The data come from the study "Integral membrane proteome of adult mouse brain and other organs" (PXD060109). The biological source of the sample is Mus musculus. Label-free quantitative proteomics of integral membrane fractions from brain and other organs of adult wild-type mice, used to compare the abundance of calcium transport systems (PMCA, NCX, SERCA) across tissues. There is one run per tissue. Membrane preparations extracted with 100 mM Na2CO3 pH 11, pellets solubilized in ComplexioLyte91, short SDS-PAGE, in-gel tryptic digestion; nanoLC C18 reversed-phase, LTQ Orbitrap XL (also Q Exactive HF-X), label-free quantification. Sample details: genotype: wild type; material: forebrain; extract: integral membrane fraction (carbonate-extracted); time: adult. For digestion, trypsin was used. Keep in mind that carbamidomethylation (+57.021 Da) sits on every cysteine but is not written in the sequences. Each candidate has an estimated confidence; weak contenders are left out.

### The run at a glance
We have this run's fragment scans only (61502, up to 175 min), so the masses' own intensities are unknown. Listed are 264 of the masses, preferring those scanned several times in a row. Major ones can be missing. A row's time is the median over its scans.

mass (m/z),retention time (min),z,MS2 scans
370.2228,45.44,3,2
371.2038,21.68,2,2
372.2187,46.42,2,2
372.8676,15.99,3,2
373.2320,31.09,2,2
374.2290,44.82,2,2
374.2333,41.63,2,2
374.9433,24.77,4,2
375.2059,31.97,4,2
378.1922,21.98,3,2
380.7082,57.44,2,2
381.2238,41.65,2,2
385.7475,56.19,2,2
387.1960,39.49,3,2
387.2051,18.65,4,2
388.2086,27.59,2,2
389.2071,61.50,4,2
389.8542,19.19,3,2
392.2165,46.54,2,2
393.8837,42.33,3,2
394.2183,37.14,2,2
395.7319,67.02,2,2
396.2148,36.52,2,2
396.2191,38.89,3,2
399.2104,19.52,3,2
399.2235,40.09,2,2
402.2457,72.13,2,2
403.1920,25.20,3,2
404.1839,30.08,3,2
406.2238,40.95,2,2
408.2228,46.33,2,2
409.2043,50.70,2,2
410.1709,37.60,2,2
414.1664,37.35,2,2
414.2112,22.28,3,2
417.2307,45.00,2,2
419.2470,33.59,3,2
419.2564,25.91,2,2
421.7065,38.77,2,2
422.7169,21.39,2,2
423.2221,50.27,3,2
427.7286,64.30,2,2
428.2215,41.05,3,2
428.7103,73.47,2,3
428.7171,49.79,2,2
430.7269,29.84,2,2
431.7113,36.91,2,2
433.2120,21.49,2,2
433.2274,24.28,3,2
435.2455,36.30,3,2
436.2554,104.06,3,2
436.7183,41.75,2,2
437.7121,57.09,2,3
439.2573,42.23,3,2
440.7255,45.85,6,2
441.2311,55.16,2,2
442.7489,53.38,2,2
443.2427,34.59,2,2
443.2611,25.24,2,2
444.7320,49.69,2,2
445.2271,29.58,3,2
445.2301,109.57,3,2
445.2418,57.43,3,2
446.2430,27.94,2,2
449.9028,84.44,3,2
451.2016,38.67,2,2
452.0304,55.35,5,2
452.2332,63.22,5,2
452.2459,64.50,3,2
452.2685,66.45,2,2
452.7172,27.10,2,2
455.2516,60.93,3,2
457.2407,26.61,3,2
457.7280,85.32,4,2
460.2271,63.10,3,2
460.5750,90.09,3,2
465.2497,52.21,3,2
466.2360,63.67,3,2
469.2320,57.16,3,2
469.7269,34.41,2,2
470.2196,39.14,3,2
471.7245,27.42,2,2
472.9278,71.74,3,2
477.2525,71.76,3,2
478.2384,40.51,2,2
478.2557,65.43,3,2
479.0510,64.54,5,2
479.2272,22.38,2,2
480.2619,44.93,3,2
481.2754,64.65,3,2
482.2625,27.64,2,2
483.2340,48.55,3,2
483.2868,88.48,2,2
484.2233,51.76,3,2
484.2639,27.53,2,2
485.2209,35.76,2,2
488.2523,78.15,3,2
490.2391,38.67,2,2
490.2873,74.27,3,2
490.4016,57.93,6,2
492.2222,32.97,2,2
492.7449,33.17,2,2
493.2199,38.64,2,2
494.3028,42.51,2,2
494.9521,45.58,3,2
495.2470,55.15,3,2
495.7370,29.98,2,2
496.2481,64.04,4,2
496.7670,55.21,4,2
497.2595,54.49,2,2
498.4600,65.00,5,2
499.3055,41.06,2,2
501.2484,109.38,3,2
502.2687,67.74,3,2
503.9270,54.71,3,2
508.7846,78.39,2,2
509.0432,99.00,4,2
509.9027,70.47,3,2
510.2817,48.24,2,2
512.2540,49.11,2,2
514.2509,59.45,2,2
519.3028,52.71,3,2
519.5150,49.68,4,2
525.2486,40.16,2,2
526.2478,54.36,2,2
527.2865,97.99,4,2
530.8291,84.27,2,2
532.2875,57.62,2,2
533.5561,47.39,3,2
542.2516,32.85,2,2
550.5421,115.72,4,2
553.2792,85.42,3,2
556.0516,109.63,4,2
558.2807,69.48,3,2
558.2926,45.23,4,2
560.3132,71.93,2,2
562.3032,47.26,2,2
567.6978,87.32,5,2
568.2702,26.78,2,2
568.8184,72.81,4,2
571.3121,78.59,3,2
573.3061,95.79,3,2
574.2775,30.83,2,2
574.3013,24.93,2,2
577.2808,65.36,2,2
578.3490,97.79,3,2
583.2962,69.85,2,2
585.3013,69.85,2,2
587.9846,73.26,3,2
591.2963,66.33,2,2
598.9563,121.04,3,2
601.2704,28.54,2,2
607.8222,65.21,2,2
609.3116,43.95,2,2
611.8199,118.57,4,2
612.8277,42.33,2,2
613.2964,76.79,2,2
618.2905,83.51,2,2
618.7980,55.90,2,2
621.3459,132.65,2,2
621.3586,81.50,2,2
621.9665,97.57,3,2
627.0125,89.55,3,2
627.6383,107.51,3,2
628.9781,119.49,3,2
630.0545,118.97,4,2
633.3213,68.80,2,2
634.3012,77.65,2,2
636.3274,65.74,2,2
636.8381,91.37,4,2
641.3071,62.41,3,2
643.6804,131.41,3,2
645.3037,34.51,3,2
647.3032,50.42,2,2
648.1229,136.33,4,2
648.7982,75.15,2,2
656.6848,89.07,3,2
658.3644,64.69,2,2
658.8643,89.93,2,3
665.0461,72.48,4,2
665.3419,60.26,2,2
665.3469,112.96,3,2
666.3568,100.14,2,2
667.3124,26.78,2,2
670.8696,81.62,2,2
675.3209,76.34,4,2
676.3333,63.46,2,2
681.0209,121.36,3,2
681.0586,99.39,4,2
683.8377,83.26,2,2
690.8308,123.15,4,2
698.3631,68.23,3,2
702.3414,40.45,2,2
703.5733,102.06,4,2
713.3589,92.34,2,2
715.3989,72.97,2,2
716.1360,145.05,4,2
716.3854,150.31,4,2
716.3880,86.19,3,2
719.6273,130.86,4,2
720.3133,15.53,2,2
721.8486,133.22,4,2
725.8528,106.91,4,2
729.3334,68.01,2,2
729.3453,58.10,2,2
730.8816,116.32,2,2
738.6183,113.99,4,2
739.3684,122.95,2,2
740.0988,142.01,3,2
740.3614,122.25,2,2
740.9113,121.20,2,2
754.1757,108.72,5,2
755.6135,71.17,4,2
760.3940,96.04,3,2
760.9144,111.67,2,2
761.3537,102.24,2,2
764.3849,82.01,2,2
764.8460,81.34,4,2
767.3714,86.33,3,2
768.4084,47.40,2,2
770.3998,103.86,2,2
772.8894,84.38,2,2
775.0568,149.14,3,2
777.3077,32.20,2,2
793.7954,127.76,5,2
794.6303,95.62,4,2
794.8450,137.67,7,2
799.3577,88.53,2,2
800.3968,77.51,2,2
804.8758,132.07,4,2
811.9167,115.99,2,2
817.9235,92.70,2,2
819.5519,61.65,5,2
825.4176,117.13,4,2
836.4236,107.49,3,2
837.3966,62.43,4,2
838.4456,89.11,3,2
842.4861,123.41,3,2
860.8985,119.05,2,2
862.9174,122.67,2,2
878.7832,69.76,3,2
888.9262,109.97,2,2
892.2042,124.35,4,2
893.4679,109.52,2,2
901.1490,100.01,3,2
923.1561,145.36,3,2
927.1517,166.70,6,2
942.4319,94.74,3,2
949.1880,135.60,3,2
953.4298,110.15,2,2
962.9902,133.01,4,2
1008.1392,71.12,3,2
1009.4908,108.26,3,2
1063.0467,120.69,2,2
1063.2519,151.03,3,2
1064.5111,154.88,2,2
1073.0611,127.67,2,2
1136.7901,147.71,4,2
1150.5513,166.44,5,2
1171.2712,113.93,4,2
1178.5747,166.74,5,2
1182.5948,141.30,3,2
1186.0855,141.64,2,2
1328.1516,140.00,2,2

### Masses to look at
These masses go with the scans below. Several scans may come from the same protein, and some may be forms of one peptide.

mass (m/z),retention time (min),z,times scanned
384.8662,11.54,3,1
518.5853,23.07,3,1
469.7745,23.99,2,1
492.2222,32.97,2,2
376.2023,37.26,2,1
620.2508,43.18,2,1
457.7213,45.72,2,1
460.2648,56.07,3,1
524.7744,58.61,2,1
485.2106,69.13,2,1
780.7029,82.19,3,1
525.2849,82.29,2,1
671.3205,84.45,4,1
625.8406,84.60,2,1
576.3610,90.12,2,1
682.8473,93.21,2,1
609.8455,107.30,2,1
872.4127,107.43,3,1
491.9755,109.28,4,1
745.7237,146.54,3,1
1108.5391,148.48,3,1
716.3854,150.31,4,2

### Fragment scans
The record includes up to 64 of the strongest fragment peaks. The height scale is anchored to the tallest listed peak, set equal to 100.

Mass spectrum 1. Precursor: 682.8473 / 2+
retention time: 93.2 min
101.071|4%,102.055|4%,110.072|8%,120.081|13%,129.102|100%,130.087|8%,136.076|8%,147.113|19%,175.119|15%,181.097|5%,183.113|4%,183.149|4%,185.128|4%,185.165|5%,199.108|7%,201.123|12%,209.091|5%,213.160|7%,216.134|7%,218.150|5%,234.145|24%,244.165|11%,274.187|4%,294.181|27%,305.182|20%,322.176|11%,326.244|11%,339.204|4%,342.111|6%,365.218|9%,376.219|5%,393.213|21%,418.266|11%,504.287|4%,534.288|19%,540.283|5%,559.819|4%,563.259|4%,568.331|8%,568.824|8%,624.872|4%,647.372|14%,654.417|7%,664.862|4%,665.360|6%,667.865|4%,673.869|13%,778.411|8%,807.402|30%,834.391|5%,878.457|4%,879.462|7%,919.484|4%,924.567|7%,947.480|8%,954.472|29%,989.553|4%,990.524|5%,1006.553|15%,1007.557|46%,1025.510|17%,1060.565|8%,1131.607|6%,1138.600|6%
Hits:
- EPLAFCLGTSAAK (confidence 0.99)
Labelled peaks: 129.102 = y1-H2O | 807.402 = y8 | 954.472 = y9 | 393.213 = b4-H2O | 534.288 = y6 | 147.113 = y1 | 1025.510 = y10 | 647.372 = y7 | 120.081 = imm F | 201.123 = y2-NH3 | 322.176 = b3-H2O | 130.087 = y1-NH3 | 199.108 = a2 | 1138.600 = y11 | 376.219 = y4 | 209.091 = b2-H2O | 540.283 = b5-H2O | 218.150 = y2 | 102.055 = a1

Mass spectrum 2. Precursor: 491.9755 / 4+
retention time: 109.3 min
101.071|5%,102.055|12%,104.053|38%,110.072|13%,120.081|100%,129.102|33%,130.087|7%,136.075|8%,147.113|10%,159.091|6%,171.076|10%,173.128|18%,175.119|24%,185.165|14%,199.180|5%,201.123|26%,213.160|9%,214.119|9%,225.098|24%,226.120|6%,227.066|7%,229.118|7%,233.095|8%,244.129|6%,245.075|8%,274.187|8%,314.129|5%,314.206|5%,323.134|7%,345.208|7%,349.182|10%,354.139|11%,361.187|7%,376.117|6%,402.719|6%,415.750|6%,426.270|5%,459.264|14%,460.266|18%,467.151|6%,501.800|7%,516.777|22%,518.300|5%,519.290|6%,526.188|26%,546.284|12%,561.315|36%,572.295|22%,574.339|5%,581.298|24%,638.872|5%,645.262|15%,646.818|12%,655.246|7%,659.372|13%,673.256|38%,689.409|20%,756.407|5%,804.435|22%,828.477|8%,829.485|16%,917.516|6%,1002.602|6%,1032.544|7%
Hits: unassigned

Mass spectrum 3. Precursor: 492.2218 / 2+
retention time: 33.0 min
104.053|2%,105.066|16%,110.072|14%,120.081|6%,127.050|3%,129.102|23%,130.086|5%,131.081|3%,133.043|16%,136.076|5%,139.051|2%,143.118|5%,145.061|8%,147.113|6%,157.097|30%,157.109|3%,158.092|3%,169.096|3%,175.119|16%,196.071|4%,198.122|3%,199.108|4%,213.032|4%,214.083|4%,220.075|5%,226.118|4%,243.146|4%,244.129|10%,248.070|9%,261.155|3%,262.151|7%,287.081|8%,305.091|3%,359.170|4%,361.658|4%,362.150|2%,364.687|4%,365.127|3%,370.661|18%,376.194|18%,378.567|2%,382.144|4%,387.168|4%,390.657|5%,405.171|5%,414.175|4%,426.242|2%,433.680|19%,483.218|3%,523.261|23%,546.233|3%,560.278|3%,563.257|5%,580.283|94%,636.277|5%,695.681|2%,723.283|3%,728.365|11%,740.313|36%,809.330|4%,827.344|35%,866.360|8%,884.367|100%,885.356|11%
Hits:
- VGSCGFNSR (confidence 0.99)
Labelled peaks: 884.367 = y8 | 580.283 = y5 | 740.313 = y6 | 827.344 = y7 | 157.097 = b2 | 129.102 = a2 | 523.261 = y4 | 433.680 = y8-H2O++ | 376.194 = y3 | 370.661 = y6++ | 175.119 = y1 | 133.043 = imm C(cam) | 244.129 = b3 | 248.070 = int(SC) | 287.081 = int(GSC-H2O) | 866.360 = y8-H2O | 145.061 = int(GS) | 262.151 = y2 | 120.081 = imm F | 220.075 = int(SC-CO) | 563.257 = y5-NH3 | 405.171 = y7-H2O++ | 226.118 = b3-H2O | 359.170 = y3-NH3 | 414.175 = y7++ | 809.330 = b8 | 361.658 = y6-H2O++ | 127.050 = int(GS-H2O) | 157.109 = y1-H2O | 483.218 = parent-H2O++ | 723.283 = y6-NH3 | 305.091 = int(GSC) | 158.092 = y1-NH3 | 365.127 = int(CGF) | 362.150 = y6-NH3++

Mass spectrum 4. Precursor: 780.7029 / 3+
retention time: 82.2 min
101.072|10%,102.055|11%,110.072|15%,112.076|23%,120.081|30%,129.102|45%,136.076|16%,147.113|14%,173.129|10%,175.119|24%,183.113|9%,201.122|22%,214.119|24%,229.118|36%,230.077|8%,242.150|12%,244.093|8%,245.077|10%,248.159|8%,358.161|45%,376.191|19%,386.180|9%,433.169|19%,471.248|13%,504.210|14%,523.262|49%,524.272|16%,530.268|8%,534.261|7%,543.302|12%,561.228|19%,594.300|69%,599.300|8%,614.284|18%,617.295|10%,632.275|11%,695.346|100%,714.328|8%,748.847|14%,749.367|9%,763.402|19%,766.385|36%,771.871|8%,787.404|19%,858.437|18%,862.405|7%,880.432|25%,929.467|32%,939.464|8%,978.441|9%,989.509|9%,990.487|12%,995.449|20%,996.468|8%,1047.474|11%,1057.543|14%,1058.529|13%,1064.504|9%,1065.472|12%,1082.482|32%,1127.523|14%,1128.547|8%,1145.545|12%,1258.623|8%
Hits:
- LDELQDKSESLSDNATAFSNR (confidence 0.99)
Labelled peaks: 695.346 = y6 | 594.300 = y5 | 523.262 = y4 | 358.161 = b3 | 766.385 = y7 | 229.118 = b2 | 929.467 = b8 | 1082.482 = y10 | 120.081 = imm F | 880.432 = y8 | 175.119 = y1 | 201.122 = a2 | 995.449 = y9 | 376.191 = y3 | 1127.523 = b10-H2O | 471.248 = b4 | 242.150 = int(LQ) | 1145.545 = b10 | 1065.472 = y10-NH3 | 102.055 = imm E | 1047.474 = y19-H2O++ | 101.072 = imm Q | 245.077 = int(DE) | 978.441 = y9-NH3 | 749.367 = y7-NH3 | 714.328 = b6 | 599.300 = b5 | 230.077 = int(DN) | 244.093 = int(QD) | 1258.623 = b11 | 862.405 = y8-H2O

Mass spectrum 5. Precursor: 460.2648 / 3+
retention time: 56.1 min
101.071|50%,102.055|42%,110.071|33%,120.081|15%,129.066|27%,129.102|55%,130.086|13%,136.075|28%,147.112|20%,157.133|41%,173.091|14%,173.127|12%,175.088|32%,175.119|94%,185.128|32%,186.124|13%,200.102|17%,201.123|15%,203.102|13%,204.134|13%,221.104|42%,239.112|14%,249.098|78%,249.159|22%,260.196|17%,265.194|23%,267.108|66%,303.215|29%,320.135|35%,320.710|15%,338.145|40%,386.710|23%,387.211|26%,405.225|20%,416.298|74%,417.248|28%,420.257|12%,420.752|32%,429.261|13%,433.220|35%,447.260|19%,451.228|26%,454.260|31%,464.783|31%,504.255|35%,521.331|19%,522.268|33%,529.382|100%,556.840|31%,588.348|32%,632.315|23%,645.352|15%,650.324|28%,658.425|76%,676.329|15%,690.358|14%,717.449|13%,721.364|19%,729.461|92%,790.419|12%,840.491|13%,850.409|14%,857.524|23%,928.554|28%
Hits:
- EHALAQAELLKR (confidence 0.99)
Labelled peaks: 529.382 = y4 | 175.119 = y1 | 729.461 = y6 | 249.098 = b2-H2O | 658.425 = y5 | 416.298 = y3 | 267.108 = b2 | 101.071 = imm Q | 102.055 = a1 | 157.133 = int(AL-CO) | 338.145 = b3 | 320.135 = b3-H2O | 504.255 = b5-H2O | 433.220 = b4-H2O | 110.071 = imm H | 522.268 = b5 | 185.128 = int(AL) | 420.752 = y7-NH3++ | 464.783 = y8++ | 454.260 = parent-H2O+++ | 556.840 = y10++ | 303.215 = y2 | 417.248 = y11+++ | 928.554 = y8 | 650.324 = b6 | 451.228 = b4 | 632.315 = b6-H2O | 857.524 = y7 | 265.194 = y4++ | 521.331 = y9++ | 721.364 = b7 | 200.102 = int(AQ) | 320.710 = y5-H2O++ | 239.112 = a2 | 850.409 = b8 | 840.491 = y7-NH3 | 429.261 = y7++ | 420.257 = y7-H2O++

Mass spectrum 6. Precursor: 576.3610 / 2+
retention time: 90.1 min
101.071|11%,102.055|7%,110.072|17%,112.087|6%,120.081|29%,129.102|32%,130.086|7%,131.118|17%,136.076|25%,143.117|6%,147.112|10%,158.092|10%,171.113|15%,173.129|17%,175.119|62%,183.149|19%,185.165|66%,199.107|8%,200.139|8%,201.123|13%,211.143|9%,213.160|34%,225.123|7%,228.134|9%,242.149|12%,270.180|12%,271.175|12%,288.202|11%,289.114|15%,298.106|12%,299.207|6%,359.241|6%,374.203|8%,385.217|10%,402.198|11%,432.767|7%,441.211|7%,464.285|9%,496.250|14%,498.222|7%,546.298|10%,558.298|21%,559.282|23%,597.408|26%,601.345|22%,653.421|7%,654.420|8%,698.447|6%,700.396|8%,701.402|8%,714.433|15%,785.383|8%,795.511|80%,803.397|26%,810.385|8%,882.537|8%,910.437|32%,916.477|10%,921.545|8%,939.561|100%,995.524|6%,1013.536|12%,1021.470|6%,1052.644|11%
Hits:
- VLGSPTPLVLR (confidence 0.99)
Labelled peaks: 939.561 = y9 | 795.511 = y7 | 185.165 = a2 | 175.119 = y1 | 213.160 = b2 | 597.408 = y5 | 183.149 = int(PL-CO) | 171.113 = int(LG) | 271.175 = y2-NH3 | 270.180 = b3 | 1052.644 = y10 | 288.202 = y2 | 158.092 = y1-NH3 | 211.143 = int(PL) | 882.537 = y8 | 199.107 = int(PT) | 921.545 = y9-H2O | 432.767 = y8-H2O++ | 112.087 = imm R-NH3 | 299.207 = y5++ | 143.117 = int(LG-CO)

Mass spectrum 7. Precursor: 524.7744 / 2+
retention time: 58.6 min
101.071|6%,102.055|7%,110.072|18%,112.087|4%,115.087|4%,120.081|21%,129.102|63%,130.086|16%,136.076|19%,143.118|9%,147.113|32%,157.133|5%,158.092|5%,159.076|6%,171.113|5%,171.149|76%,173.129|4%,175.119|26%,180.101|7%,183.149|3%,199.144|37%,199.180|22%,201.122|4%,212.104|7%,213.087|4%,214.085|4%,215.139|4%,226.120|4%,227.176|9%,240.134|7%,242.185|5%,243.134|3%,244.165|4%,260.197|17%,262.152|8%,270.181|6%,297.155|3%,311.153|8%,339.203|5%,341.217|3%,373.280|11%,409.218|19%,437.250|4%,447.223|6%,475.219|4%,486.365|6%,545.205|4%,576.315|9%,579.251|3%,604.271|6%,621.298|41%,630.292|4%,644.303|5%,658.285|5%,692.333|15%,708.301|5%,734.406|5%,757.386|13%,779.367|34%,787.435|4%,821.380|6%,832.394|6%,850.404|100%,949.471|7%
Hits:
- VVASAPDFSR (confidence 0.99)
Labelled peaks: 850.404 = y8 | 171.149 = a2 | 621.298 = y5 | 199.144 = b2 | 779.367 = y7 | 175.119 = y1 | 120.081 = imm F | 409.218 = y3 | 692.333 = y6 | 143.118 = int(VA-CO) | 262.152 = y2 | 311.153 = y5++ | 949.471 = y9 | 270.181 = b3 | 604.271 = y5-NH3 | 832.394 = y8-H2O | 159.076 = int(AS) | 158.092 = y1-NH3 | 171.113 = int(VA) | 339.203 = b4-H2O | 242.185 = a3 | 213.087 = int(PD) | 112.087 = imm R-NH3

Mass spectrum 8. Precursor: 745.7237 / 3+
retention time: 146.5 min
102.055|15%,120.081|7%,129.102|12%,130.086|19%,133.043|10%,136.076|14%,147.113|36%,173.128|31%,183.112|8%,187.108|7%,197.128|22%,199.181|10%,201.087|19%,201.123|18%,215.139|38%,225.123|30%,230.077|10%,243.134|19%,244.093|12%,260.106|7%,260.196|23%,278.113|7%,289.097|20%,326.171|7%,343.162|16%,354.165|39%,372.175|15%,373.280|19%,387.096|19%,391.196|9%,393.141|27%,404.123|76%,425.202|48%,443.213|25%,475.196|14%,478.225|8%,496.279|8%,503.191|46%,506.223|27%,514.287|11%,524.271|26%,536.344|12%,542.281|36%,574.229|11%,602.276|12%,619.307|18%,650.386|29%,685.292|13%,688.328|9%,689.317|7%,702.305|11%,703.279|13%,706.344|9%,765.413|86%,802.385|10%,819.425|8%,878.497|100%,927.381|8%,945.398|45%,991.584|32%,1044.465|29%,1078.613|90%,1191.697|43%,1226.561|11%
Hits:
- ELEAVCQDVLSLLDNYLIK (confidence 0.99)
Labelled peaks: 878.497 = y7 | 1078.613 = y9 | 765.413 = y6 | 404.123 = int(CQD) | 425.202 = b4-H2O | 503.191 = int(VCQD) | 945.398 = b8 | 1191.697 = y10 | 354.165 = b3-H2O | 215.139 = a2 | 147.113 = y1 | 542.281 = b5 | 991.584 = y8 | 173.128 = int(LS-CO) | 225.123 = b2-H2O | 650.386 = y5 | 1044.465 = b9 | 393.141 = int(DNY) | 506.223 = int(LDNY) | 524.271 = b5-H2O | 443.213 = b4 | 260.196 = y2 | 289.097 = int(CQ) | 243.134 = b2 | 373.280 = y3 | 201.087 = int(EA) | 130.086 = y1-NH3 | 201.123 = int(LS) | 343.162 = int(QDV) | 102.055 = a1 | 372.175 = b3 | 136.076 = imm Y | 536.344 = y4 | 129.102 = y1-H2O | 244.093 = int(QD) | 702.305 = b6 | 514.287 = a5 | 1226.561 = b11-H2O | 133.043 = imm C(cam) | 230.077 = int(DN) | 391.196 = int(NYL) | 927.381 = b8-H2O | 183.112 = int(LS-H2O) | 278.113 = int(NY) | 260.106 = int(VC)

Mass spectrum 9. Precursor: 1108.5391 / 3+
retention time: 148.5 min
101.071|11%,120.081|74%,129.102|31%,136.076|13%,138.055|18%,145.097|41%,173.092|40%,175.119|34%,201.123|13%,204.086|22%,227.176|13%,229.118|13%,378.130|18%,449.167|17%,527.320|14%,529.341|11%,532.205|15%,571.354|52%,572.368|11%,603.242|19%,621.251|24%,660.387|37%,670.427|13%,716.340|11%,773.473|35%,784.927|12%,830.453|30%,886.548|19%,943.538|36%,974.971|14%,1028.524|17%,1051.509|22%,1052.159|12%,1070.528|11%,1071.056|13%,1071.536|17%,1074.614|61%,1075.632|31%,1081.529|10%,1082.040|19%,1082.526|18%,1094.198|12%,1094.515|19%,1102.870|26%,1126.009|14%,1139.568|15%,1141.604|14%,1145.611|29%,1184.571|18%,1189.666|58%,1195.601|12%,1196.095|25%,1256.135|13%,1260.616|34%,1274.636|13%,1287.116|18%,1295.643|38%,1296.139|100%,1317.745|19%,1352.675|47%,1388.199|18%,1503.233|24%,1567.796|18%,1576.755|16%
Hits:
- TAFDDAIAELDTLNEDSYKDSTLIMQLLR plus a sodium ion in place of a proton (+21.982 Da), site not determined (confidence 0.40)
Labelled peaks: 1296.139 = y22++ 13C | 120.081 = imm F | 1074.614 = y9 | 1189.666 = y10 | 145.097 = a2 | 173.092 = b2 | 1295.643 = y22++ | 660.387 = y5 | 773.473 = y6 | 175.119 = y1 | 1102.870 = parent-NH3+++ | 1196.095 = y20++ 13C | 621.251 = b6 | 603.242 = b6-H2O | 1082.040 = y18++ 13C | 1317.745 = y11 | 886.548 = y7 | 378.130 = int(FDD) | 1287.116 = y22-NH3++ | 449.167 = int(AFDD) | 532.205 = b5-H2O | 136.076 = imm Y | 1195.601 = y20++ | 529.341 = y4 | 101.071 = imm Q | 1081.529 = y18++

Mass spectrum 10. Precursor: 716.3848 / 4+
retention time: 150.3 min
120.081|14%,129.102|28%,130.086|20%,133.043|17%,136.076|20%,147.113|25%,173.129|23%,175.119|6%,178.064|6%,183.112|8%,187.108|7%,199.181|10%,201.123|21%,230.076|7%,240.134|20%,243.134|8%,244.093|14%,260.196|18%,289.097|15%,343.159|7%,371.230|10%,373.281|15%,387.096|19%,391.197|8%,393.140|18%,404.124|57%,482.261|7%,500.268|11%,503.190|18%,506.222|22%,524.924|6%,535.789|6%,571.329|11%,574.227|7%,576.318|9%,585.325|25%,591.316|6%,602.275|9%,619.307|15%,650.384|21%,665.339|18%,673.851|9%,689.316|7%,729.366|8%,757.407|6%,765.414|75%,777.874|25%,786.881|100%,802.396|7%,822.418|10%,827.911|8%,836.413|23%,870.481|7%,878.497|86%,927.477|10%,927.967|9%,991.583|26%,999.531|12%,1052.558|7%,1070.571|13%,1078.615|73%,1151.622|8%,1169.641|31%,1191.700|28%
Against scan 8, the neutral mass is about 627.36 Da heavier. Recurring here: that scan's y2, y3, y5, y6, y7, y8, y9 and y10. Shifted by that mass: scan 8's b2 to 870.481 (b7 here), b3 to 999.531 (b8 here), b4 to 1070.571 (b9 here), b5 to 1169.641 (b10 here).
Hits:
- EKIEKELEAVCQDVLSLLDNYLIK (confidence 0.99)
Labelled peaks: 786.881 = b13++ | 878.497 = y7 | 765.414 = y6 | 1078.615 = y9 | 404.124 = int(CQD) | 1169.641 = b10 | 1191.700 = y10 | 129.102 = y1-H2O | 991.583 = y8 | 777.874 = b13-H2O++ | 147.113 = y1 | 585.325 = b10++ | 173.129 = int(LS-CO) | 836.413 = b14++ | 506.222 = int(LDNY) | 650.384 = y5 | 201.123 = int(LS) | 240.134 = b2-H2O | 130.086 = y1-NH3 | 136.076 = imm Y | 665.339 = b11++ | 393.140 = int(DNY) | 260.196 = y2 | 503.190 = int(VCQD) | 133.043 = imm C(cam) | 289.097 = int(CQ) | 373.281 = y3 | 244.093 = int(QD) | 1070.571 = b9 | 999.531 = b8 | 500.268 = b4 | 927.477 = b16-H2O++ | 371.230 = b3 | 576.318 = b10-H2O++ | 927.967 = b16-NH3++ | 243.134 = int(IE) | 391.197 = int(NYL) | 183.112 = int(LS-H2O) | 827.911 = b14-NH3++ | 1151.622 = b10-H2O | 729.366 = b12++ | 343.159 = int(QDV) | 482.261 = b4-H2O | 230.076 = int(DN) | 1052.558 = b9-H2O | 870.481 = b7 | 524.924 = b13+++ | 535.789 = b9++ | 757.407 = b6

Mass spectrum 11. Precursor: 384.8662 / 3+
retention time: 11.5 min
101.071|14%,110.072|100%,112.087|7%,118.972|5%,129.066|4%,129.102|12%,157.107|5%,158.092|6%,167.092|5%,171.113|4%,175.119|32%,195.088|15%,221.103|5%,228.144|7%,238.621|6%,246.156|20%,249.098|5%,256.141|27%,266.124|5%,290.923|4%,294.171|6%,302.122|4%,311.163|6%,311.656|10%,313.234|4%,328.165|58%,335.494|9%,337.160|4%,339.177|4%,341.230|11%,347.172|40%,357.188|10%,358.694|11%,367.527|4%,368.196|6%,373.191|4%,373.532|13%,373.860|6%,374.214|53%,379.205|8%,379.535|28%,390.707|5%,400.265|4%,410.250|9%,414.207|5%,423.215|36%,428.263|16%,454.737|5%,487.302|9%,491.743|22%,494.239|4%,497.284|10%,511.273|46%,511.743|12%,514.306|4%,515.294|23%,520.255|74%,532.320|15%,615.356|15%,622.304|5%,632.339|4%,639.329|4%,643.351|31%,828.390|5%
Hits:
- LGHEEQQRR (confidence 0.99)
Labelled peaks: 110.072 = imm H | 520.255 = y8++ | 328.165 = y7+++ | 347.172 = y8+++ | 423.215 = y6++ | 175.119 = y1 | 491.743 = y7++ | 101.071 = imm Q | 511.743 = y8-NH3++ | 358.694 = y5++ | 112.087 = imm R-NH3 | 294.171 = y4++ | 158.092 = y1-NH3 | 828.390 = y6-NH3 | 414.207 = y6-H2O++ | 157.107 = y1-H2O | 171.113 = b2
Probable co-eluting peptide: RALSSQHQAR, 3+, precursor 385.21. Ions: 228.144 = b2 | 246.156 = y2 | 341.230 = b3 | 374.214 = y3 | 428.263 = b4 | 511.273 = y4 | 515.294 = b5 | 639.329 = y5 | 643.351 = b6

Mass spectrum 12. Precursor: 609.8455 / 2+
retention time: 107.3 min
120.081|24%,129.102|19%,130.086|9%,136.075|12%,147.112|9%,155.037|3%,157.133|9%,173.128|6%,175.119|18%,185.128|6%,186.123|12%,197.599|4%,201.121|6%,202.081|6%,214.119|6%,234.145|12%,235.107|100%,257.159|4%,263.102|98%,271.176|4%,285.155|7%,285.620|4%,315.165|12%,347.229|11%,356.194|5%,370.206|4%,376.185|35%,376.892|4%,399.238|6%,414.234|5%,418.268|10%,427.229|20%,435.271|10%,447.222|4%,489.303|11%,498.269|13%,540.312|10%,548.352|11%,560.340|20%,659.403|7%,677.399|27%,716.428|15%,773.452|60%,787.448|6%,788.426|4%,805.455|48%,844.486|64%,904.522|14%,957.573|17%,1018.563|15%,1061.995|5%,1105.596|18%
Hits:
- LSNVQELFLR (confidence 0.99)
Labelled peaks: 805.455 = y6 | 677.399 = y5 | 120.081 = imm F | 1105.596 = y9 | 175.119 = y1 | 1018.563 = y8 | 904.522 = y7 | 315.165 = b3 | 548.352 = y4 | 435.271 = y3 | 787.448 = y6-H2O | 201.121 = b2 | 173.128 = a2 | 414.234 = b4 | 271.176 = y2-NH3 | 788.426 = y6-NH3

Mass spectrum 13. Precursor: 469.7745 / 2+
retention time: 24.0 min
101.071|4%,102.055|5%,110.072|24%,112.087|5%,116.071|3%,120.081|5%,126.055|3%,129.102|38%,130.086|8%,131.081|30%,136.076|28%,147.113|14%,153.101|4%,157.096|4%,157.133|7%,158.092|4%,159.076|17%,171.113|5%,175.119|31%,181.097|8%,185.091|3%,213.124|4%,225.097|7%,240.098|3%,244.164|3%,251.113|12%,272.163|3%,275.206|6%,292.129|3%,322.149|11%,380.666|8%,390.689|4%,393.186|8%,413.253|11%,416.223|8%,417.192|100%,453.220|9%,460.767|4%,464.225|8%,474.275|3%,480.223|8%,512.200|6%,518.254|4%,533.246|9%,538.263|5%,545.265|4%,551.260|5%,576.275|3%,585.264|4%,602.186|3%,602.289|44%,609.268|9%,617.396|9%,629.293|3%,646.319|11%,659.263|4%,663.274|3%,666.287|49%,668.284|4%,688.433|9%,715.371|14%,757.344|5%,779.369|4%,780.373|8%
Hits:
- [+42.0106]-AHAAASIKK (confidence 0.99)
Labelled peaks: 129.102 = y1-H2O | 110.072 = imm H | 147.113 = y1 | 251.113 = b2 | 413.253 = y8++ | 322.149 = b3 | 646.319 = b7-H2O | 688.433 = y7 | 617.396 = y6 | 533.246 = b6-H2O | 464.225 = b5 | 130.086 = y1-NH3 | 393.186 = b4 | 275.206 = y2 | 551.260 = b6 | 460.767 = parent-H2O++

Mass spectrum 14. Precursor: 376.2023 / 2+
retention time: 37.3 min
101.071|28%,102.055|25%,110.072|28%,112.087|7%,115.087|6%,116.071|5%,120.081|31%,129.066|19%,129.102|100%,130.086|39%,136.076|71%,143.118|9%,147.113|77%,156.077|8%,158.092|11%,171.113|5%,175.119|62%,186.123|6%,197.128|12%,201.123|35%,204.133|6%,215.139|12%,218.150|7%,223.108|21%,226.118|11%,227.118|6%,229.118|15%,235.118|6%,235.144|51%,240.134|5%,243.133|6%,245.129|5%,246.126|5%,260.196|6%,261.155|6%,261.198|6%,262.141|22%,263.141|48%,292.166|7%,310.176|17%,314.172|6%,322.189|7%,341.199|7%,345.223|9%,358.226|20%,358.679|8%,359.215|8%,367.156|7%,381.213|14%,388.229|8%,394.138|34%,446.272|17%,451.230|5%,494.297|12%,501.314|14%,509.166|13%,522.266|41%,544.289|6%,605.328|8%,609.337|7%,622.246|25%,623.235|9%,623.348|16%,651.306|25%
Hits:
- GAELAYK (confidence 0.99)
Labelled peaks: 129.102 = y1-H2O | 147.113 = y1 | 136.076 = imm Y | 130.086 = y1-NH3 | 101.071 = a2 | 102.055 = imm E | 129.066 = b2 | 310.176 = y2 | 381.213 = y3 | 494.297 = y4 | 605.328 = y5-H2O | 292.166 = y2-H2O | 314.172 = int(AEL)

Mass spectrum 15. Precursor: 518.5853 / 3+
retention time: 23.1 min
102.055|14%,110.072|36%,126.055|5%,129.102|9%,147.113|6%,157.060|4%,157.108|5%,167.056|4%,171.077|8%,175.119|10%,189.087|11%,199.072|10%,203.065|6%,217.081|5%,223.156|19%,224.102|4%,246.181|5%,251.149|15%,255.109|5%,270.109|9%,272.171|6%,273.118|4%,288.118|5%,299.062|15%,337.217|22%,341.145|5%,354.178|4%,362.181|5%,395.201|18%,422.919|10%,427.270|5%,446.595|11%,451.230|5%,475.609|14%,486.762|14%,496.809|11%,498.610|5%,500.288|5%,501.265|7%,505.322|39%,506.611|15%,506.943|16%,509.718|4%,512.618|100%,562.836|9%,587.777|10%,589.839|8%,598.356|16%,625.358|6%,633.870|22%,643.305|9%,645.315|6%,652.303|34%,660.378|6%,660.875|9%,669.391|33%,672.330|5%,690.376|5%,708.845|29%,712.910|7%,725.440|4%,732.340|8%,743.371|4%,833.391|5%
Hits:
- HLEAQADEGGAGSRR (confidence 0.90)
Labelled peaks: 110.072 = imm H | 652.303 = y13++ | 708.845 = y14++ | 223.156 = a2 | 395.201 = y8++ | 251.149 = b2 | 102.055 = imm E | 587.777 = y12++ | 175.119 = y1 | 451.230 = b4 | 362.181 = b3-H2O | 157.108 = y1-H2O | 273.118 = int(GAGS)

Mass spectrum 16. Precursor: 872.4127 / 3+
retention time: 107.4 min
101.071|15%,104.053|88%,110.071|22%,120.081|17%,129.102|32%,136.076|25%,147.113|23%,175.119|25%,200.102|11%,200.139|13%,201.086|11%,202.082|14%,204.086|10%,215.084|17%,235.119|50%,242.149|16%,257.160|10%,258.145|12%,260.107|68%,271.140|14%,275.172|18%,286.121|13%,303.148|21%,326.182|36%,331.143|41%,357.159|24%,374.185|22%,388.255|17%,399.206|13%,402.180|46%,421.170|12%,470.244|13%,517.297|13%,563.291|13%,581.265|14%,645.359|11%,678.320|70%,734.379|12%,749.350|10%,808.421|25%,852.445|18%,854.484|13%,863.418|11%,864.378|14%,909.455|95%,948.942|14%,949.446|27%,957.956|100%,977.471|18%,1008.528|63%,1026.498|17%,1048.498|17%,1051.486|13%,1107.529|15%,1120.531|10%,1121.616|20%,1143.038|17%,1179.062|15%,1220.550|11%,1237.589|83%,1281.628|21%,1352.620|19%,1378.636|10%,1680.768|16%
Hits:
- AGMAAIADPHSQLDPNSMYQELQK (confidence 0.99)
Labelled peaks: 957.956 = y16++ | 104.053 = imm M | 1237.589 = y10 | 678.320 = int(PHSQLD) | 260.107 = b3 | 235.119 = int(PH) | 402.180 = b5 | 331.143 = b4 | 129.102 = y1-H2O | 949.446 = y16-NH3++ | 808.421 = y6 | 136.076 = imm Y | 147.113 = y1 | 110.071 = imm H | 374.185 = a5 | 303.148 = a4 | 1352.620 = y11 | 275.172 = y2 | 1026.498 = y8 | 1143.038 = y20++ | 388.255 = y3 | 242.149 = int(QL) | 1680.768 = y14 | 1107.529 = y19++ | 101.071 = a2 | 948.942 = y16-H2O++ | 202.082 = int(NS) | 517.297 = y4 | 563.291 = int(PHSQL) | 421.170 = int(YQE) | 258.145 = y2-NH3 | 645.359 = y5 | 1220.550 = y10-NH3 | 1378.636 = b14 | 257.160 = y2-H2O

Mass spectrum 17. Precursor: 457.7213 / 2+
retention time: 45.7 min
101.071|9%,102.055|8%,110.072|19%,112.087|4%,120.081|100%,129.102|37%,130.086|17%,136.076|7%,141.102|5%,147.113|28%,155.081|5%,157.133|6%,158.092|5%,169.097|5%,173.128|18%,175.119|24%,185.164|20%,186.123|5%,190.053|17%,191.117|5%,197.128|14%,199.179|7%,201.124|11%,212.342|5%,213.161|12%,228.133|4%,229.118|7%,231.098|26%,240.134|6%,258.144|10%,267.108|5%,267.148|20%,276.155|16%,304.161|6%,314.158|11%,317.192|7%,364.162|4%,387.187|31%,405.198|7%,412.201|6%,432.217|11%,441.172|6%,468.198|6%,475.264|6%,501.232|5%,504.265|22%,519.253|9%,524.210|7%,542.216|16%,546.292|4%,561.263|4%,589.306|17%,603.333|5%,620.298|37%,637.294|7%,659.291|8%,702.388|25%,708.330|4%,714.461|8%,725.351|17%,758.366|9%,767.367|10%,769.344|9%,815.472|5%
Hits:
- FFTSQER (confidence 0.95)
Labelled peaks: 120.081 = imm F | 620.298 = y5 | 175.119 = y1 | 267.148 = a2 | 432.217 = y3 | 767.367 = y6 | 101.071 = imm Q | 519.253 = y4 | 102.055 = imm E | 304.161 = y2 | 501.232 = y4-H2O | 158.092 = y1-NH3 | 112.087 = imm R-NH3
Probable co-eluting peptide: SSHETLNVVEEK, 3+, precursor 457.90. Ions: 147.113 = y1 | 276.155 = y2 | 405.198 = y3 | 441.172 = b4 | 504.265 = y4 | 542.216 = b5 | 603.333 = y5 | 769.344 = b7

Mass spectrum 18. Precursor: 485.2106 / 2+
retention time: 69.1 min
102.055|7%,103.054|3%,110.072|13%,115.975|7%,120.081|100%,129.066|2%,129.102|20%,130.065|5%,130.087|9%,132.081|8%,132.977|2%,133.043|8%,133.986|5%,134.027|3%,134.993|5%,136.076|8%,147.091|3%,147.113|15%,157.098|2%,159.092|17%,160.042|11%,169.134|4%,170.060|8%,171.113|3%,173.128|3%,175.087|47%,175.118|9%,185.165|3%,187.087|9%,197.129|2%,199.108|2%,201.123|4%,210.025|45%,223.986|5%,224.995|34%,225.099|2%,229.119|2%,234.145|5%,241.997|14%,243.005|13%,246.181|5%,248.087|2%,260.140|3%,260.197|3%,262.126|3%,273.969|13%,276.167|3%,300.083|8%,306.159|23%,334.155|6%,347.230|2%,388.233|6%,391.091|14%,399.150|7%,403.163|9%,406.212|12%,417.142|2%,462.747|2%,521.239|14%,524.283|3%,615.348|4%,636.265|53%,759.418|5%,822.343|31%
Hits:
- FWDDCVK (confidence 0.99)
Labelled peaks: 120.081 = imm F | 636.265 = y5 | 822.343 = y6 | 306.159 = a2 | 129.102 = y1-H2O | 159.092 = imm W | 147.113 = y1 | 391.091 = int(DDC) | 521.239 = y4 | 406.212 = y3 | 130.087 = y1-NH3 | 403.163 = y6-NH3++ | 133.043 = imm C(cam) | 334.155 = b2 | 246.181 = y2 | 417.142 = int(WDD)

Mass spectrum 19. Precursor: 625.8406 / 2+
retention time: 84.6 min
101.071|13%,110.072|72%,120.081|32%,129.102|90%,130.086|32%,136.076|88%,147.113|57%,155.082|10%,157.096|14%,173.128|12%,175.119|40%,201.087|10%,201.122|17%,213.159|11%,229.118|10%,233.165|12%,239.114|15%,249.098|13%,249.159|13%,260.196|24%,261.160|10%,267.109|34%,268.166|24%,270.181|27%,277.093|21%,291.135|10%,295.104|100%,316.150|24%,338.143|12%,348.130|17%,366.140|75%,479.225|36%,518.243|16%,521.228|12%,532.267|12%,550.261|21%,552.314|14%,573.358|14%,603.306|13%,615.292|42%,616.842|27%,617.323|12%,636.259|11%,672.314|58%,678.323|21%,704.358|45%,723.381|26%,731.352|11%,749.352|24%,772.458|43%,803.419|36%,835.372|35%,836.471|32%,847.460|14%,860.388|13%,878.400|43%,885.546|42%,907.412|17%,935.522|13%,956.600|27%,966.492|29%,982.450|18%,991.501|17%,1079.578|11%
Hits:
- [+27.9949]-EHALAQAELLK (confidence 0.55)
Labelled peaks: 295.104 = b2 | 129.102 = y1-H2O | 366.140 = b3 | 110.072 = imm H | 147.113 = y1 | 878.400 = b8 | 772.458 = y7 | 885.546 = y8 | 479.225 = b4 | 267.109 = a2 | 130.086 = y1-NH3 | 616.842 = parent-H2O++ | 260.196 = y2 | 749.352 = b7 | 550.261 = b5 | 277.093 = b2-H2O | 678.323 = b6 | 348.130 = b3-H2O | 573.358 = y5 | 101.071 = imm Q | 860.388 = b8-H2O | 617.323 = parent-NH3++ | 338.143 = a3 | 731.352 = b7-H2O | 201.087 = int(AE)

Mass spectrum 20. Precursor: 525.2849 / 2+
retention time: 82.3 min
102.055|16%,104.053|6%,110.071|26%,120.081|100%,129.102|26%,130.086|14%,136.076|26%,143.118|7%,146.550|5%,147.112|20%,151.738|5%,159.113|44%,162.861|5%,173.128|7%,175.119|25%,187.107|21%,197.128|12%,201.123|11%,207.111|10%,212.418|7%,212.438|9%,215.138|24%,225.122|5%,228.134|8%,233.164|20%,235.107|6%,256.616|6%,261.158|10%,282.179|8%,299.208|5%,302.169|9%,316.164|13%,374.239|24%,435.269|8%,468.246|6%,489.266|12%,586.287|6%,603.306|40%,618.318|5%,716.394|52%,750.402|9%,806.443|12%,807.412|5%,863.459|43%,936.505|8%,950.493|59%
Hits:
- VSFLNDGGLK (confidence 0.99)
Labelled peaks: 120.081 = imm F | 950.493 = y9 | 716.394 = y7 | 159.113 = a2 | 863.459 = y8 | 603.306 = y6 | 129.102 = y1-H2O | 374.239 = y4 | 187.107 = b2 | 233.164 = int(FL-CO) | 147.112 = y1 | 130.086 = y1-NH3 | 316.164 = b3-H2O | 489.266 = y5 | 207.111 = int(SF-CO) | 261.158 = int(FL) | 228.134 = int(LN) | 235.107 = int(SF) | 586.287 = y6-NH3 | 299.208 = y3-H2O

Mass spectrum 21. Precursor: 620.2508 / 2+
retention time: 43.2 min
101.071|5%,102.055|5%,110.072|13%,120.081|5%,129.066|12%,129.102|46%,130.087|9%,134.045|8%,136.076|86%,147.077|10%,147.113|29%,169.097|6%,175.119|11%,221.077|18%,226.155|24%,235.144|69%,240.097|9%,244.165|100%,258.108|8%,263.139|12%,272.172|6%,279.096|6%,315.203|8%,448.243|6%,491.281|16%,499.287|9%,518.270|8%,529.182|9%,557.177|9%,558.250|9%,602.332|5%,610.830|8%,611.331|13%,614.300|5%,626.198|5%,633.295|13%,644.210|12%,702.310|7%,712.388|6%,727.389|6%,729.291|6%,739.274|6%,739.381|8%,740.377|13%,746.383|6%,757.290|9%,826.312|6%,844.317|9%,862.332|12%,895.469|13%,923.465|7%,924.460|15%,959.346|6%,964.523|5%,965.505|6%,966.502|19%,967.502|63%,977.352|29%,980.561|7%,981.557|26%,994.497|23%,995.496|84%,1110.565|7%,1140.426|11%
Hits:
- VYDCGSHSLSD (confidence 0.99)
Labelled peaks: 136.076 = imm Y | 235.144 = a2 | 977.352 = y9 | 221.077 = y2 | 110.072 = imm H | 862.332 = y8 | 263.139 = b2 | 1140.426 = y10 | 558.250 = y5 | 844.317 = y8-H2O | 134.045 = y1 | 702.310 = y7 | 959.346 = y9-H2O

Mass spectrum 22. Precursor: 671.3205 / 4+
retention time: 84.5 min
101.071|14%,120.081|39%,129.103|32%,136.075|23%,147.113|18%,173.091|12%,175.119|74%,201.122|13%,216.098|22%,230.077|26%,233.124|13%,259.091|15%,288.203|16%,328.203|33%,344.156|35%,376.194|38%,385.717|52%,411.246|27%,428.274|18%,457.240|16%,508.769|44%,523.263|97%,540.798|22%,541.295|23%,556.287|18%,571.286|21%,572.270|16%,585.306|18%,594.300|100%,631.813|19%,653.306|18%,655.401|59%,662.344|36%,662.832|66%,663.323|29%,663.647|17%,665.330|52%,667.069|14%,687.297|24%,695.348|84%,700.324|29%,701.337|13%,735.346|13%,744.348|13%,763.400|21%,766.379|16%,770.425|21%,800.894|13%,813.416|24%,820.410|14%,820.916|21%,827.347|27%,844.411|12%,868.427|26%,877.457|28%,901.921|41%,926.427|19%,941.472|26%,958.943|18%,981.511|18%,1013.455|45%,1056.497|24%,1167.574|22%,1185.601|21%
Against scan 4, this peptide measures about 342.17 Da heavier. Recurring here: that scan's y1, y3, y4, y5, y6 and y7. Moved by the same mass: scan 4's b2 to 571.286 (b5 here), b3 to 700.324 (b6 here), b4 to 813.416 (b7 here), b5 to 941.472 (b8 here), b6 to 1056.497 (b9 here).
Hits:
- GERLDELQDKSESLSDNATAFSNR (confidence 0.99)
Labelled peaks: 594.300 = y5 | 523.263 = y4 | 695.348 = y6 | 175.119 = y1 | 901.921 = b16++ | 120.081 = imm F | 376.194 = y3 | 663.323 = b18+++ | 700.324 = b6 | 230.077 = int(DN) | 941.472 = b8 | 1056.497 = b9 | 813.416 = b7 | 1167.574 = b10-NH3 | 571.286 = b5 | 926.427 = y17-H2O++ | 958.943 = b17++ | 766.379 = y7 | 101.071 = imm Q | 667.069 = parent-NH3++++ | 201.122 = int(SL) | 744.348 = b13++ | 735.346 = b13-H2O++ | 800.894 = b14++ | 173.091 = int(AT) | 844.411 = b15++

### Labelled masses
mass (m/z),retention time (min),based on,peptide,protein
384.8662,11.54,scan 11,LGHEEQQRR,Rcn2
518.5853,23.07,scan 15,HLEAQADEGGAGSRR,Ano8
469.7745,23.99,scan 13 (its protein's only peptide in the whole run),[+42.0106]-AHAAASIKK,Ank2 (rests on one peptide)
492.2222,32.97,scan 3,VGSCGFNSR,Slc27a1
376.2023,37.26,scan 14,GAELAYK,Ano8
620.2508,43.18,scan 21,VYDCGSHSLSD,Slitrk1
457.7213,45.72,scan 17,FFTSQER,Ano8
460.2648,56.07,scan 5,EHALAQAELLKR,Scamp1
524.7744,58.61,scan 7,VVASAPDFSR,Cntn3
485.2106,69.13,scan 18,FWDDCVK,Slc27a1
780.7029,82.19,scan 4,LDELQDKSESLSDNATAFSNR,Vamp4
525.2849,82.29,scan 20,VSFLNDGGLK,Cntn3
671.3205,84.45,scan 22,GERLDELQDKSESLSDNATAFSNR,Vamp4
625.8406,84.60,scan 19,[+27.9949]-EHALAQAELLK (uncertain),"Scamp1, if the peptide is right"
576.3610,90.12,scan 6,VLGSPTPLVLR,Cntn3
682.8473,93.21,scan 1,EPLAFCLGTSAAK,Slc27a1
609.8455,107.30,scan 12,LSNVQELFLR,Slitrk1
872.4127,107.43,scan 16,AGMAAIADPHSQLDPNSMYQELQK,Slc27a1
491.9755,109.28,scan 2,unlabelled,-
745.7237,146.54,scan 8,ELEAVCQDVLSLLDNYLIK,Ywhag
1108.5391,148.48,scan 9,TAFDDAIAELDTLNEDSYKDSTLIMQLLR with a sodium ion in place of a proton (+21.982 Da); the site is not settled (only a guess),"Ywhag, if the peptide is right"
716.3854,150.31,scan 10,EKIEKELEAVCQDVLSLLDNYLIK,Ywhag

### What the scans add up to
- Scans 1, 3, 16 and 18: 4 peptides of Long-chain fatty acid transport protein 1 (Slc27a1, Q60714). These scans cover residues 165-177, 322-328, 403-411 and 551-574 of its 646 residues.
- Scans 4 and 22: 2 peptides of Vesicle-associated membrane protein 4 (Vamp4, O70480). These scans cover residues 78-101 of its 141 residues.
- Scans 6, 7 and 20: 3 peptides of Contactin-3 (Cntn3, Q07409). These scans cover residues 207-217, 403-412 and 456-465 of its 1028 residues.
- Scans 8 and 10: 2 peptides of 14-3-3 protein gamma (Ywhag, P61982). These scans cover residues 87-110 of its 247 residues. Scan 9 may belong here too.
- Scans 12 and 21: 2 peptides of SLIT and NTRK-like protein 1 (Slitrk1, Q810C1). These scans cover residues 374-383 and 686-696 of its 696 residues.
- Scans 14, 15 and 17: 3 peptides of Anoctamin-8 (Ano8, Q6PB70). These scans cover residues 159-165, 306-312 and 526-540 of its 1060 residues.